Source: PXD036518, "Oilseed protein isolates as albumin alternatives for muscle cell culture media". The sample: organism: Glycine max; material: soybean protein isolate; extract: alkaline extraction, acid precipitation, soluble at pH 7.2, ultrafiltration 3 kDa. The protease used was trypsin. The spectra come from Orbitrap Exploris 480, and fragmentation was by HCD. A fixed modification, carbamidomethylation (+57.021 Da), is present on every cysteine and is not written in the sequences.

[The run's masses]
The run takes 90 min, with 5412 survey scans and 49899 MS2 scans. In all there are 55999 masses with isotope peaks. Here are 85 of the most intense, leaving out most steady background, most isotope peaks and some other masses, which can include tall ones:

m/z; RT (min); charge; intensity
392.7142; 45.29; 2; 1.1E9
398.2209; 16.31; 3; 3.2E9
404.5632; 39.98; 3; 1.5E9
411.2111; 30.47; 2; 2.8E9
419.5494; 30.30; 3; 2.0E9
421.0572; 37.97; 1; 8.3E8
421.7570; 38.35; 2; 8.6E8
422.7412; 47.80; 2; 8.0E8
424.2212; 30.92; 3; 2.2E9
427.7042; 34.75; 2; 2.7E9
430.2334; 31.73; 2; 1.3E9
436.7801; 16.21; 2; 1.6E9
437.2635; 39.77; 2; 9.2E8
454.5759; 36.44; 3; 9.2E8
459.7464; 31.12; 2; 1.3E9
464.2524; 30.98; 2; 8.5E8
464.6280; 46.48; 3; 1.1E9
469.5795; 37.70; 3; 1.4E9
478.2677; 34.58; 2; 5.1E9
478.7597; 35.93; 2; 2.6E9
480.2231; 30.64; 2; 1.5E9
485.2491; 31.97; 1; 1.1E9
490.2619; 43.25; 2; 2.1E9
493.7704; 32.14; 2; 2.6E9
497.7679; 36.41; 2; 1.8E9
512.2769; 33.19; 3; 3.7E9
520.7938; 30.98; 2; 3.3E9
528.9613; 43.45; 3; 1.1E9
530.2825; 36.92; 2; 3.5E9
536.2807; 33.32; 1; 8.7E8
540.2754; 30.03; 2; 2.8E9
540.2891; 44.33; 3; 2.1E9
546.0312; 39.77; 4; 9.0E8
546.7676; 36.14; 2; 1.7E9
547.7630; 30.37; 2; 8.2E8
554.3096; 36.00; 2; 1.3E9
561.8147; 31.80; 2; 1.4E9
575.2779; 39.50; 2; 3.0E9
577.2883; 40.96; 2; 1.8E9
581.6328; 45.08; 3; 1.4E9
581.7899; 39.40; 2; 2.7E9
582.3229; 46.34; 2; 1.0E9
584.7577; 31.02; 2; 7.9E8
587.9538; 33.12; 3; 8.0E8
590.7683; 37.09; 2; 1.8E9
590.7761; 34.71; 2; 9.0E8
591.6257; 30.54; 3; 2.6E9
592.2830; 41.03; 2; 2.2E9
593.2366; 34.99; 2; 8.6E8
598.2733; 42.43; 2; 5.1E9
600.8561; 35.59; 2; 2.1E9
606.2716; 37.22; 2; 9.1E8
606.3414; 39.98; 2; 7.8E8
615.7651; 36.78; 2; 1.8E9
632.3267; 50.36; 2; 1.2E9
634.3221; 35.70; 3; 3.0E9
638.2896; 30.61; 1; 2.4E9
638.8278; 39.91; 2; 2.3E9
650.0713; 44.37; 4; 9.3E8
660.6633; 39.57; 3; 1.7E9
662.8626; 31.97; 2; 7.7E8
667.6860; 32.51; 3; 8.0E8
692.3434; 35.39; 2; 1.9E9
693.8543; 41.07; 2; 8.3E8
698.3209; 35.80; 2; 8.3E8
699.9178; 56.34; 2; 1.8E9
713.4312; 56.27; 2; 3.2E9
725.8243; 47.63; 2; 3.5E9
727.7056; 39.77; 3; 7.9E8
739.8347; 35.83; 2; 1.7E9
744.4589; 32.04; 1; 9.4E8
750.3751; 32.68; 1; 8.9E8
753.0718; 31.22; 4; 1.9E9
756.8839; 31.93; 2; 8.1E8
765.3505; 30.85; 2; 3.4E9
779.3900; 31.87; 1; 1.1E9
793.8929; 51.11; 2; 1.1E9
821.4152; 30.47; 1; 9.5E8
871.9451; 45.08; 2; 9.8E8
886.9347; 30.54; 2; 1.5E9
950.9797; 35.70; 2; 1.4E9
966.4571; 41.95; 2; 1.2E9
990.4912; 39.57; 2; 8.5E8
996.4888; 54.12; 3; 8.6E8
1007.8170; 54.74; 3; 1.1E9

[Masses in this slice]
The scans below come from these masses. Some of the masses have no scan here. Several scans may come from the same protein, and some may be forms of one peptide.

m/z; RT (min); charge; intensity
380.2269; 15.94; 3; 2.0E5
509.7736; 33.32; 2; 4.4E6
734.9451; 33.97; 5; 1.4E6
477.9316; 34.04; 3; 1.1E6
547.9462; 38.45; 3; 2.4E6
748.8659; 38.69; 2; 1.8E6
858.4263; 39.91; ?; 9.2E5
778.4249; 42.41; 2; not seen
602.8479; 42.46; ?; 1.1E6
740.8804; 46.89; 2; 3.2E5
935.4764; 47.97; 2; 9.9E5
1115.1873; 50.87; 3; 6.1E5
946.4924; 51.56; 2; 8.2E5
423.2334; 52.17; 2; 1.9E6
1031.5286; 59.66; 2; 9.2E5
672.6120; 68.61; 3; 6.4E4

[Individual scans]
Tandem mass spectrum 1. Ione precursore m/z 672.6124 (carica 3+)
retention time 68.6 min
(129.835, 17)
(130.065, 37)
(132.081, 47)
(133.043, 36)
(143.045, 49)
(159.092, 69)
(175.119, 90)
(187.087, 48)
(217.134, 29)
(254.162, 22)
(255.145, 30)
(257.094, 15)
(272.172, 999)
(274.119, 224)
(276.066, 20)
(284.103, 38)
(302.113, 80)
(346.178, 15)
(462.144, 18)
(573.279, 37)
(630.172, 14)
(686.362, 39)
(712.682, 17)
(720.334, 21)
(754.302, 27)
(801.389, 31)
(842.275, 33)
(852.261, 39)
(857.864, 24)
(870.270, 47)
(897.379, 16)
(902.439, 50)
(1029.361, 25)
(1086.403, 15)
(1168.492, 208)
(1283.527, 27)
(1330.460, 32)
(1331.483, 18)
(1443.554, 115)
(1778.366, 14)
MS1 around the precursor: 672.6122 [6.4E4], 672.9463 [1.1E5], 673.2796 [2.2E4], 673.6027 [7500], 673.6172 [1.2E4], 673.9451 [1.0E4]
Annotation: no ion series assigned
Peptide call: unidentified

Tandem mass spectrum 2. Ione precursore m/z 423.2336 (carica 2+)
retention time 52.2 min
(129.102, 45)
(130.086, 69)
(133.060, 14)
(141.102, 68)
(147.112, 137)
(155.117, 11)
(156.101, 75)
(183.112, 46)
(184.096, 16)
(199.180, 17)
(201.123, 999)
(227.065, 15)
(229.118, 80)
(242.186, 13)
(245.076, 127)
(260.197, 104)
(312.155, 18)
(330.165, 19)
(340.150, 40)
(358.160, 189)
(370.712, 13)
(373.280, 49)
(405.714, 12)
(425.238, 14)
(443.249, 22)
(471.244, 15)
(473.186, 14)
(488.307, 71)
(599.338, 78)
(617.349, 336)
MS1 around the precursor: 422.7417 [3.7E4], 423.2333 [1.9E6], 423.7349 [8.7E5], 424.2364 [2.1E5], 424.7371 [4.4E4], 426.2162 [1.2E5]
Annotation:
147.11,y1 +K
260.20,y2 +L
373.28,y3 +L
488.31,y4 +D
245.08,b2 +ED
358.16,b3 +I
473.19,b4 +D
129.10,y1-H2O
130.09,y1-NH3
242.19,y2-H2O
227.07,b2-H2O
340.15,b3-H2O
330.17,a3
Peptide call: EDIDLLK (toss-up)

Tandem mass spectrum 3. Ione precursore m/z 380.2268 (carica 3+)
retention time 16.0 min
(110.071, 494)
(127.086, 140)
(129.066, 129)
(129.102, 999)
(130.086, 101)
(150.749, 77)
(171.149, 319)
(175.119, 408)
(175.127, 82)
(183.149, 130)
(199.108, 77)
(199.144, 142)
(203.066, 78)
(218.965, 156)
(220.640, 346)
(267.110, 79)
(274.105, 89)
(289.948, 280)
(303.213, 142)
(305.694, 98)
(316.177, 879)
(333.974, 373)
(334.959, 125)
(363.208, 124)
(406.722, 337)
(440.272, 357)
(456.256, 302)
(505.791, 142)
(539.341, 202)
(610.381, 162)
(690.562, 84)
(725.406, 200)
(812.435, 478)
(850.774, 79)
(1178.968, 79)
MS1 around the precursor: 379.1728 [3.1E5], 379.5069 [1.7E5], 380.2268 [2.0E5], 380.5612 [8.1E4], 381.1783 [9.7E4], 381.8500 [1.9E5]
Annotation:
175.12,y1 +R
303.21,y2 +K
440.27,y3 +H
220.64,y3^2
539.34,y4 +V
610.38,y5 +A
305.69,y5^2
725.41,y6 +D
363.21,y6^2
812.44,y7 +S
406.72,y7^2
456.26,y8^2 +V
505.79,y9^2 +V
171.15,int VV-CO
199.14,int VV
203.07,int SD
274.11,int SDA
110.07,imm(H)
Peptide call: KVVSDAVHKR (near certain)
From: Low-temperature-induced 65 kDa protein (LOC100801440, K7MID0)

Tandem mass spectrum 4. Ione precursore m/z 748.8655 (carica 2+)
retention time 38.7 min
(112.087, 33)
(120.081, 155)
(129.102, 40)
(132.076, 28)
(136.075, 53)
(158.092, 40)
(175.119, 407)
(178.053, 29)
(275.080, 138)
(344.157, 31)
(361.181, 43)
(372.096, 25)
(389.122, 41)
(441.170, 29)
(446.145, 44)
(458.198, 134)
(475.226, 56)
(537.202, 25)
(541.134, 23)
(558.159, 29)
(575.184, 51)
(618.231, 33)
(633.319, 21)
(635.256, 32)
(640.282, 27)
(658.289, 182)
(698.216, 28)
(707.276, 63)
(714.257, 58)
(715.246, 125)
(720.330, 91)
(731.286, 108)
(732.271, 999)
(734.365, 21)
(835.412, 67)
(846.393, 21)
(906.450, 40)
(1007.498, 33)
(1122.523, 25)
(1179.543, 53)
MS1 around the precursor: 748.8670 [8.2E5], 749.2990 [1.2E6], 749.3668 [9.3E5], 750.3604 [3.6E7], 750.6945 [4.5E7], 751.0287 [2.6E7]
Annotation:
633.32,y5
734.37,y6 +T
835.41,y7 +T
906.45,y8 +A
1007.50,y9 +T
1122.52,y10 +D
1179.54,y11 +G
129.10,y1-H2O
846.39,b9-H2O
120.08,imm(F)
Peptide call: LGFGDTATTTQQEK (very likely)
From: Low-temperature-induced 65 kDa protein (LOC100801440, K7MID0)

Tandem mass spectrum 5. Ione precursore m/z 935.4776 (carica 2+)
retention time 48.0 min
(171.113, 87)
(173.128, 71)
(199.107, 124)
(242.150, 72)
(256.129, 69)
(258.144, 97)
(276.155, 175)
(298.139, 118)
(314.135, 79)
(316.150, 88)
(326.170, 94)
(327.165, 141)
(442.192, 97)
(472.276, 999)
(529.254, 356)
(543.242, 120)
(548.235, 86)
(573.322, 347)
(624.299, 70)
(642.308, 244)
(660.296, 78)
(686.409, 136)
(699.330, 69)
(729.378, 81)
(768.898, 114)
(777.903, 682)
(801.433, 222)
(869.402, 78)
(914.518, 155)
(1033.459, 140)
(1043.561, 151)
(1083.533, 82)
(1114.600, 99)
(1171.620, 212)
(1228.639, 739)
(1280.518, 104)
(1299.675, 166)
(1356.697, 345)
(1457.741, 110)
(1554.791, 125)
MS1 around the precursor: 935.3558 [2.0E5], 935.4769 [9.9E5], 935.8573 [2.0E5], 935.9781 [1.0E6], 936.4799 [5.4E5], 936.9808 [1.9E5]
Annotation:
276.16,y2 +EK
472.28,y4 +PV
573.32,y5 +T
686.41,y6 +I
801.43,y7 +D
914.52,y8 +I
1043.56,y9 +E
1114.60,y10 +A
1171.62,y11 +G
1228.64,y12 +G
1299.68,y13 +A
1356.70,y14 +G
1457.74,y15 +T
729.38,y15^2
1554.79,y16 +P
777.90,y16^2
316.15,b3 +VTD
642.31,b7
699.33,b8 +G
258.14,y2-H2O
768.90,y16-H2O^2
298.14,b3-H2O
624.30,b7-H2O
173.13,a2
171.11,int PT-CO
199.11,int PT
256.13,int PTG
314.14,int TDP
326.17,int PVE
327.17,int PTGA
Peptide call: VTDPTGAGGAEIDITPVEK (near certain)
From: Low-temperature-induced 65 kDa protein (LOC100801440, K7MID0)

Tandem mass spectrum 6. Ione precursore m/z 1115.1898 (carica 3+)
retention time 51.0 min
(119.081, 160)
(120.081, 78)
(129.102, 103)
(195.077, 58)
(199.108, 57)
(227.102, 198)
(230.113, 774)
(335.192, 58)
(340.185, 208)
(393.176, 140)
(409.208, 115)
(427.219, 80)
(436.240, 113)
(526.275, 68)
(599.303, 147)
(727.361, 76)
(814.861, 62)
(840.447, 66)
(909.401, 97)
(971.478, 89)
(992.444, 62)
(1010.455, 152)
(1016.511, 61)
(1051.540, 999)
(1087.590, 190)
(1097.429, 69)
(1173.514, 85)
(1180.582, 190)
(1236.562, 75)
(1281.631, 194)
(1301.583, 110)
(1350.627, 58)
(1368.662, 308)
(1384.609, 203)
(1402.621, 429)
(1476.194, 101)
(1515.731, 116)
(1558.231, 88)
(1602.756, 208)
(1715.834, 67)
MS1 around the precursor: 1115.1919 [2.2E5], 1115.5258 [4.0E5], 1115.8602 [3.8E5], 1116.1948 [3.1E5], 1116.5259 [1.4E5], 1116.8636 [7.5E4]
Annotation:
335.19,y3 +STK
436.24,y4 +T
599.30,y5 +Y
727.36,y6 +Q
840.45,y7 +L
1051.54,y9 +PN
526.28,y9^2
1180.58,y10 +E
1281.63,y11 +T
1368.66,y12 +S
1515.73,y13 +F
1602.76,y14 +S
1715.83,y15 +L
971.48,y17^2 +PE
1476.19,y27^2
230.11,b2 +TQ
393.18,b3 +Y
1301.58,b12
1402.62,b13 +T
814.86,b15^2 +PE
129.10,y1-H2O
1384.61,b13-H2O
199.11,int TP
227.10,int PE
340.19,int PEL
427.22,int PELS
120.08,imm(F)
Peptide call: TQYPSSGSHDQLTPELSFSTEPNLQYTSTK (near certain)
From: Low-temperature-induced 65 kDa protein (LOC100801440, K7MID0)

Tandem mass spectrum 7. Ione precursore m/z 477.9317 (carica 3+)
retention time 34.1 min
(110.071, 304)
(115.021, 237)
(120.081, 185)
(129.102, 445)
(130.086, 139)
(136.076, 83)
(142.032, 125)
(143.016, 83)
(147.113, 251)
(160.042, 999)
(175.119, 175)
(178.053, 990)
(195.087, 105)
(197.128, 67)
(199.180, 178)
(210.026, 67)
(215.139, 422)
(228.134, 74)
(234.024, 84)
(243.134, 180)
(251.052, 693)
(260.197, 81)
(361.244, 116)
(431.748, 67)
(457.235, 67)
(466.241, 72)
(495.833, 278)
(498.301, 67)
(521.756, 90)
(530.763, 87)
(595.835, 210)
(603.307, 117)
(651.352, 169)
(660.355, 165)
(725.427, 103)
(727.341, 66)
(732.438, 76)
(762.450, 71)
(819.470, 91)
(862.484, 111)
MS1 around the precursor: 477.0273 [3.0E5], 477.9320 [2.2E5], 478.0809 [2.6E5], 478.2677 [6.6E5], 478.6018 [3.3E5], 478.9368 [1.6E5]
Annotation:
175.12,y1 +R
732.44,y7
819.47,y8 +S
603.31,y12^2
466.24,y9-NH3^2
199.18,a2
Peptide call: ILAADESTGTIGKR (likely)
From: Fructose-bisphosphate aldolase (BnaC06g14270D, A0A078FFZ8, Brassica napus), if the peptide is right

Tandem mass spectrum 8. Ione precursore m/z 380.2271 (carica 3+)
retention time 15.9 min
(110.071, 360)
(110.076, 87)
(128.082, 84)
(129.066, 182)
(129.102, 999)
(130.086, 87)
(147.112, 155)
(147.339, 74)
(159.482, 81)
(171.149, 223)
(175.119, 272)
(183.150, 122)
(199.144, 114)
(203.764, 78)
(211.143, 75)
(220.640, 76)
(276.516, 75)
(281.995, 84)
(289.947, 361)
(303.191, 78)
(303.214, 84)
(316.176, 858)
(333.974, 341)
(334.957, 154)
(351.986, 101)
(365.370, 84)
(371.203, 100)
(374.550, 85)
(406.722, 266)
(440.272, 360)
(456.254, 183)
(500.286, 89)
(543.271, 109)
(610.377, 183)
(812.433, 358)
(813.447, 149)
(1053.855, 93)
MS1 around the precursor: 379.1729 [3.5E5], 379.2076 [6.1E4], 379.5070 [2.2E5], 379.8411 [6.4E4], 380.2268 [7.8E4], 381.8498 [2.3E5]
The same precursor as scan 3 and at about the same time. Recurring here: scan 3's y1, y2, y3, y3^2, y5, y7, y7^2 and y8^2.
Annotation:
175.12,y1 +R
303.21,y2 +K
440.27,y3 +H
220.64,y3^2
610.38,y5 +AV
812.43,y7 +SD
406.72,y7^2
456.25,y8^2 +V
211.14,b2-NH3
374.55,parent-NH3^3
110.07,imm(H)
Peptide call: KVVSDAVHKR (near certain)
From: Low-temperature-induced 65 kDa protein (LOC100801440, K7MID0)

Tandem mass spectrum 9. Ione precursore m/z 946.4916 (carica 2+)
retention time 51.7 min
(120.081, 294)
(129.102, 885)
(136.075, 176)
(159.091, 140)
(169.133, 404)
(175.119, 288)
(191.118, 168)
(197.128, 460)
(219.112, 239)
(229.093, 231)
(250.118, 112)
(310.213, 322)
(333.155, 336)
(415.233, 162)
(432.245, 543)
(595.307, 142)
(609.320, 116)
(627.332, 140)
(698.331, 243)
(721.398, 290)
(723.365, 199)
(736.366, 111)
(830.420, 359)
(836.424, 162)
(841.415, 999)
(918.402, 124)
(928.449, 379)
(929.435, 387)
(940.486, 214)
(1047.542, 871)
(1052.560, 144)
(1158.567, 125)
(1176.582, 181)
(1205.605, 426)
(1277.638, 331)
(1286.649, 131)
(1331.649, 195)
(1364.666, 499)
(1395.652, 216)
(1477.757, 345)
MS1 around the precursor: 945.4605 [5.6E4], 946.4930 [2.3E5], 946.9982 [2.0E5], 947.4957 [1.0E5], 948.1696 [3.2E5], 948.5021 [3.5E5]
Annotation:
432.25,y4
595.31,y5 +Y
723.37,y6 +Q
1047.54,y9 +PNI
1176.58,y10 +E
1277.64,y11 +T
1364.67,y12 +S
1477.76,y13 +L
219.11,b2 +FA
415.23,b4 +PV
129.10,y1-H2O
1158.57,y10-H2O
191.12,a2
310.21,int PVL
627.33,int PVLSTE
120.08,imm(F)
136.08,imm(Y)
Peptide call: FAPVLSTEPNIQYPSTK (near certain)
From: Low-temperature-induced 65 kDa protein (LOC100801440, K7MID0)

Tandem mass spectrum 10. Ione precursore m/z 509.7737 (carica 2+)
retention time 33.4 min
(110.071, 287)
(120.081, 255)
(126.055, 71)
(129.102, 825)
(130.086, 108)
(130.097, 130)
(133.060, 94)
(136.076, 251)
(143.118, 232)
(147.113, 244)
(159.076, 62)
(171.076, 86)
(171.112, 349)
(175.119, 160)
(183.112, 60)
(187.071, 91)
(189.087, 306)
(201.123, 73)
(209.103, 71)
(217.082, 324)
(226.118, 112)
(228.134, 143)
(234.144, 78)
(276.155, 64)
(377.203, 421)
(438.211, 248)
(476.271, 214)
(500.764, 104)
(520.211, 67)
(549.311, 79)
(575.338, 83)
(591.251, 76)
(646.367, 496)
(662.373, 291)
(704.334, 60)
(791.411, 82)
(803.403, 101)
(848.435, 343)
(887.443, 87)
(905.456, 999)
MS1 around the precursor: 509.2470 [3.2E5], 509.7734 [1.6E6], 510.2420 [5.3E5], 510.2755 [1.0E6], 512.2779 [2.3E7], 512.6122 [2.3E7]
Annotation:
147.11,y1 +K
276.16,y2 +E
377.20,y3 +T
476.27,y4 +V
575.34,y5 +V
662.37,y6 +S
791.41,y7 +E
848.44,y8 +G
905.46,y9 +G
171.11,b2 +LG
228.13,b3 +G
129.10,y1-H2O
130.09,y1-NH3
887.44,y9-H2O
143.12,a2
500.76,parent-H2O^2
159.08,int GE-CO
183.11,int VT-H2O
187.07,int GE
189.09,int ES-CO
201.12,int VT
217.08,int ES
Peptide call: LGGESVVTEK (near certain)
From: Low-temperature-induced 65 kDa protein (LOC100801440, K7MID0)

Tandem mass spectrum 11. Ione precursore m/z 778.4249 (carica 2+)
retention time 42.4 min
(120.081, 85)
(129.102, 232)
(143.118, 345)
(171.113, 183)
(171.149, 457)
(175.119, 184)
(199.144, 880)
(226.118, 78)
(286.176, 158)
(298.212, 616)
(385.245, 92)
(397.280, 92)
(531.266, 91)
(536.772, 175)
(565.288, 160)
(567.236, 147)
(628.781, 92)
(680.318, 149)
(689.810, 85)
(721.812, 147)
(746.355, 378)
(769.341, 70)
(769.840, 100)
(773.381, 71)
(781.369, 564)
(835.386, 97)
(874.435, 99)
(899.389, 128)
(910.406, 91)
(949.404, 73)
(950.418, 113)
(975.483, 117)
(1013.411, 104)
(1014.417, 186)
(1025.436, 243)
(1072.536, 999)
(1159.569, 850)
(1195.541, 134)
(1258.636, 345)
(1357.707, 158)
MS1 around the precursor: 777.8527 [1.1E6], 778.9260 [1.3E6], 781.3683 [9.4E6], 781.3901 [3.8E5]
Annotation:
175.12,y1 +R
531.27,y4 +NQN
874.44,y7 +TEI
975.48,y8 +T
1072.54,y9 +P
536.77,y9^2
1159.57,y10 +S
1258.64,y11 +V
1357.71,y12 +V
199.14,b2 +VV
298.21,b3 +V
397.28,b4 +V
171.15,a2
286.18,int VVS
385.25,int VVVS
Peptide call: VVVVSPTTEINQNR (near certain)
From: Low-temperature-induced 65 kDa protein (LOC100801440, K7MID0)

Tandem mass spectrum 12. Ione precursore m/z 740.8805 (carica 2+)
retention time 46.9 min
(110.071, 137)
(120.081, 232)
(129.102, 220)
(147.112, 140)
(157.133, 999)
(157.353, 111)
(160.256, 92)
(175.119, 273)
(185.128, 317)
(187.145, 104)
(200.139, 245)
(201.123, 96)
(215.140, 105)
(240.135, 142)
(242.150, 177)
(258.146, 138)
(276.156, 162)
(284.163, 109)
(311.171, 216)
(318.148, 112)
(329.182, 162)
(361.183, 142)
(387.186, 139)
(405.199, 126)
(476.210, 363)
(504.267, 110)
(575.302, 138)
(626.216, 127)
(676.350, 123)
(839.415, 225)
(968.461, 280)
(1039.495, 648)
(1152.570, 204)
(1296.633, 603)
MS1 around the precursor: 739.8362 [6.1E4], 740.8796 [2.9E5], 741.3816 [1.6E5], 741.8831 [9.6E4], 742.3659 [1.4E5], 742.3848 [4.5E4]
Annotation:
147.11,y1 +K
276.16,y2 +E
405.20,y3 +E
504.27,y4 +V
575.30,y5 +A
676.35,y6 +T
839.42,y7 +Y
968.46,y8 +E
1039.50,y9 +A
1152.57,y10 +L
1296.63,y12 +GS
185.13,b2 +AI
242.15,b3 +G
329.18,b4 +S
129.10,y1-H2O
258.15,y2-H2O
387.19,y3-H2O
311.17,b4-H2O
157.13,a2
201.12,int SL
Peptide call: AIGSLAEYTAVEEK (near certain)
From: Enoyl reductase (ER) domain-containing protein (LOC100793908, I1N5R7)

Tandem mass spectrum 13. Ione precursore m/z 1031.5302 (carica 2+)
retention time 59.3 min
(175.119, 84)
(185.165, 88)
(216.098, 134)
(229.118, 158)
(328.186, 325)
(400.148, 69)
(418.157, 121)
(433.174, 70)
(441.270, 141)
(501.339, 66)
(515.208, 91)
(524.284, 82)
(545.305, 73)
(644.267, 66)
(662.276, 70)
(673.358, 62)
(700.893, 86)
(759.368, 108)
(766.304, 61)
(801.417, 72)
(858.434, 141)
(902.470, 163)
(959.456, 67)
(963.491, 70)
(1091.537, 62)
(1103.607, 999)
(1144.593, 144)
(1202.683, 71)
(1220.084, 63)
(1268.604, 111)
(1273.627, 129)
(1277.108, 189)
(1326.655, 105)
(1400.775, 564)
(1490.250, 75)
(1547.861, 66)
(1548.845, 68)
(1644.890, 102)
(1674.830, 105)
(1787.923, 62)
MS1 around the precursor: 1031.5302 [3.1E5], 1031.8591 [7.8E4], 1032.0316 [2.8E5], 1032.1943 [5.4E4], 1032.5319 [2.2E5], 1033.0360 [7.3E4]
Annotation:
501.34,y5
1103.61,y11
1202.68,y12 +V
1400.78,y14 +PT
700.89,y14^2
1547.86,y15 +F
1644.89,y16 +P
216.10,b2 +NT
418.16,b4 +DS
515.21,b5 +P
662.28,b6 +F
959.46,b9 +PTV
400.15,b4-H2O
644.27,b6-H2O
433.17,int PGYD
Peptide call: NTDSPFPTVPGYDVAGVVVK (very likely)
From: Enoyl reductase (ER) domain-containing protein (LOC100793908, I1N5R7)

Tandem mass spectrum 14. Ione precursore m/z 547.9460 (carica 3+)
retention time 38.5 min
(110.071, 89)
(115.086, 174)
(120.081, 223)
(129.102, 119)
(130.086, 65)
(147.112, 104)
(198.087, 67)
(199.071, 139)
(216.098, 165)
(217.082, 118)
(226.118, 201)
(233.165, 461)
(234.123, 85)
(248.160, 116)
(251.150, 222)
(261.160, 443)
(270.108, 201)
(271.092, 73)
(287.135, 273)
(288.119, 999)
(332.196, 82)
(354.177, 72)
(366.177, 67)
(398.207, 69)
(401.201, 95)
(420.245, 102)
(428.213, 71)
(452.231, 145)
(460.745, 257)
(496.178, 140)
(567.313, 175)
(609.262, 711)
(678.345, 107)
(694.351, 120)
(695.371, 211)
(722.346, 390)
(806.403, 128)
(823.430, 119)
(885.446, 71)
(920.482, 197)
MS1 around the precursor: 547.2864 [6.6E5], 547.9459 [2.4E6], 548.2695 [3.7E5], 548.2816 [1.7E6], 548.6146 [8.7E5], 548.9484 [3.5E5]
Annotation:
147.11,y1 +K
248.16,y2 +T
420.25,y4 +TA
567.31,y5 +F
695.37,y6 +Q
823.43,y7 +Q
920.48,y8 +P
460.75,y8^2
251.15,b2 +IH
366.18,b3 +D
609.26,b5 +QD
722.35,b6 +L
129.10,y1-H2O
130.09,y1-NH3
678.35,y6-NH3
806.40,y7-NH3
452.23,y8-NH3^2
401.20,b7-H2O^2
694.35,a6
226.12,int PQ
354.18,int PQQ
496.18,int HDQD
110.07,imm(H)
120.08,imm(F)
Peptide call: IHDQDLPQQFTATK (near certain)
From: Low-temperature-induced 65 kDa protein (LOC100801440, K7MID0)

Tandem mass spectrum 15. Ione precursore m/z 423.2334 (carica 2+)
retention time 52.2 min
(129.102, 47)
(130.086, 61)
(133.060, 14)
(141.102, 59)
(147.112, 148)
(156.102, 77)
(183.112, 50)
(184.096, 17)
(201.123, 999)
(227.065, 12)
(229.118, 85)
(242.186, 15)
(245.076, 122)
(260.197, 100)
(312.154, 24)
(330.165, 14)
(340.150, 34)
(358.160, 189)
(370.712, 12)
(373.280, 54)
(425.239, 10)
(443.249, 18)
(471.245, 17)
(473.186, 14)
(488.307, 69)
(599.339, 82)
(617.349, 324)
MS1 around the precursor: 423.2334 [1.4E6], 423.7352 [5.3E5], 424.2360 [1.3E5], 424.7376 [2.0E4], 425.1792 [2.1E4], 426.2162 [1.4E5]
Annotation:
147.11,y1 +K
260.20,y2 +L
373.28,y3 +L
488.31,y4 +D
245.08,b2 +ED
358.16,b3 +I
473.19,b4 +D
129.10,y1-H2O
130.09,y1-NH3
242.19,y2-H2O
227.07,b2-H2O
340.15,b3-H2O
330.17,a3
Peptide call: EDIDLLK (toss-up) / DIEDLIK (long shot) / DLEDLLK (long shot) / DIEDILK (long shot)

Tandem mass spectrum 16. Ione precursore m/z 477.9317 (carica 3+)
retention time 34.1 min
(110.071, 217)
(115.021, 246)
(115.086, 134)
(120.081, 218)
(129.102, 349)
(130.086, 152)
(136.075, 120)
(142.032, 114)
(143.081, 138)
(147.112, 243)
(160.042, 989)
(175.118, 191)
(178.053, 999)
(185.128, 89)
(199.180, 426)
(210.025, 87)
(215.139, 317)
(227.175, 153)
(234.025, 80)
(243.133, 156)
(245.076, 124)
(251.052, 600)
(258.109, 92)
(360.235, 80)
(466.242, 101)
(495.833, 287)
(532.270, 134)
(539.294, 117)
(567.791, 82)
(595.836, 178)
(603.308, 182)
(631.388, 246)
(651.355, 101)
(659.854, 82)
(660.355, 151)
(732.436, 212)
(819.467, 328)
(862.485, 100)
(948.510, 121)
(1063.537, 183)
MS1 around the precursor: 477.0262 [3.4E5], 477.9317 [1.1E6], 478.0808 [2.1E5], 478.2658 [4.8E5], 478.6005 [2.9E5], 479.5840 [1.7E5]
Annotation:
175.12,y1 +R
360.24,y3 +GK
631.39,y6 +GTI
732.44,y7 +T
819.47,y8 +S
948.51,y9 +E
1063.54,y10 +D
532.27,y10^2
567.79,y11^2 +A
603.31,y12^2 +A
659.85,y13^2 +L
227.18,b2 +IL
466.24,y9-NH3^2
199.18,a2
258.11,int AAD
Peptide call: ILAADESTGTIGKR (near certain)
From: Fructose-bisphosphate aldolase (BnaC06g14270D, A0A078FFZ8, Brassica napus)

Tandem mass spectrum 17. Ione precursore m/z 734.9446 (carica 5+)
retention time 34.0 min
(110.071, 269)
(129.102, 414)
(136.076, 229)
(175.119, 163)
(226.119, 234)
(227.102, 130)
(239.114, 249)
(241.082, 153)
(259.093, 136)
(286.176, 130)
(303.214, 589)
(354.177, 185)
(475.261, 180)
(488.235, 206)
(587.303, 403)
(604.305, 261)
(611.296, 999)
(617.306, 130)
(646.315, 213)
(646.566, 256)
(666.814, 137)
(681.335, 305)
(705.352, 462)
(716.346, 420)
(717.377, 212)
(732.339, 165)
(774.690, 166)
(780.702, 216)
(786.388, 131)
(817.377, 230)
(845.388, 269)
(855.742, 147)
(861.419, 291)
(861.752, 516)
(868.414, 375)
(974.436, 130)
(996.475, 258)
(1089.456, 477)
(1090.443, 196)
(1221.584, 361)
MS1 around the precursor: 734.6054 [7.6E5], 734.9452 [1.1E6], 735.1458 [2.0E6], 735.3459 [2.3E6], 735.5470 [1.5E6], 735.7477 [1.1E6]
Annotation: no ion series assigned
Peptide call: not identified

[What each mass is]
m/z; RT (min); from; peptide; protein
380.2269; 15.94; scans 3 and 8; KVVSDAVHKR; Low-temperature-induced 65 kDa protein (K7MID0)
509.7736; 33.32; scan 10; LGGESVVTEK; Low-temperature-induced 65 kDa protein (K7MID0)
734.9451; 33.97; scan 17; unknown; -
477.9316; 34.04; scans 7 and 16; ILAADESTGTIGKR; Fructose-bisphosphate aldolase (A0A078FFZ8)
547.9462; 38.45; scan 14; IHDQDLPQQFTATK; Low-temperature-induced 65 kDa protein (K7MID0)
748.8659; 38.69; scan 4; LGFGDTATTTQQEK; Low-temperature-induced 65 kDa protein (K7MID0)
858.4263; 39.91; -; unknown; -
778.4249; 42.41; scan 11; VVVVSPTTEINQNR; Low-temperature-induced 65 kDa protein (K7MID0)
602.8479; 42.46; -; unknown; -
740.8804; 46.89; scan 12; AIGSLAEYTAVEEK; Enoyl reductase (ER) domain-containing protein (I1N5R7)
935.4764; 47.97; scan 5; VTDPTGAGGAEIDITPVEK; Low-temperature-induced 65 kDa protein (K7MID0)
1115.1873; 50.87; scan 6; TQYPSSGSHDQLTPELSFSTEPNLQYTSTK; Low-temperature-induced 65 kDa protein (K7MID0)
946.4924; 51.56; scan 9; FAPVLSTEPNIQYPSTK; Low-temperature-induced 65 kDa protein (K7MID0)
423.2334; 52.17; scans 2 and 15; EDIDLLK (uncertain); -
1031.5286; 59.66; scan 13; NTDSPFPTVPGYDVAGVVVK; Enoyl reductase (ER) domain-containing protein (I1N5R7)
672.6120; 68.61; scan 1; unknown; -

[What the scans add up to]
- Scans 3, 4, 5, 6, 8, 9, 10, 11 and 14: 8 peptides of Low-temperature-induced 65 kDa protein (LOC100801440, K7MID0). These scans cover residues 142-155, 205-223, 344-404, 663-676, 777-786 and 813-822 of its 889 residues.
- Scans 12 and 13: 2 peptides of Enoyl reductase (ER) domain-containing protein (LOC100793908, I1N5R7). These scans cover residues 65-84 and 112-125 of its 322 residues.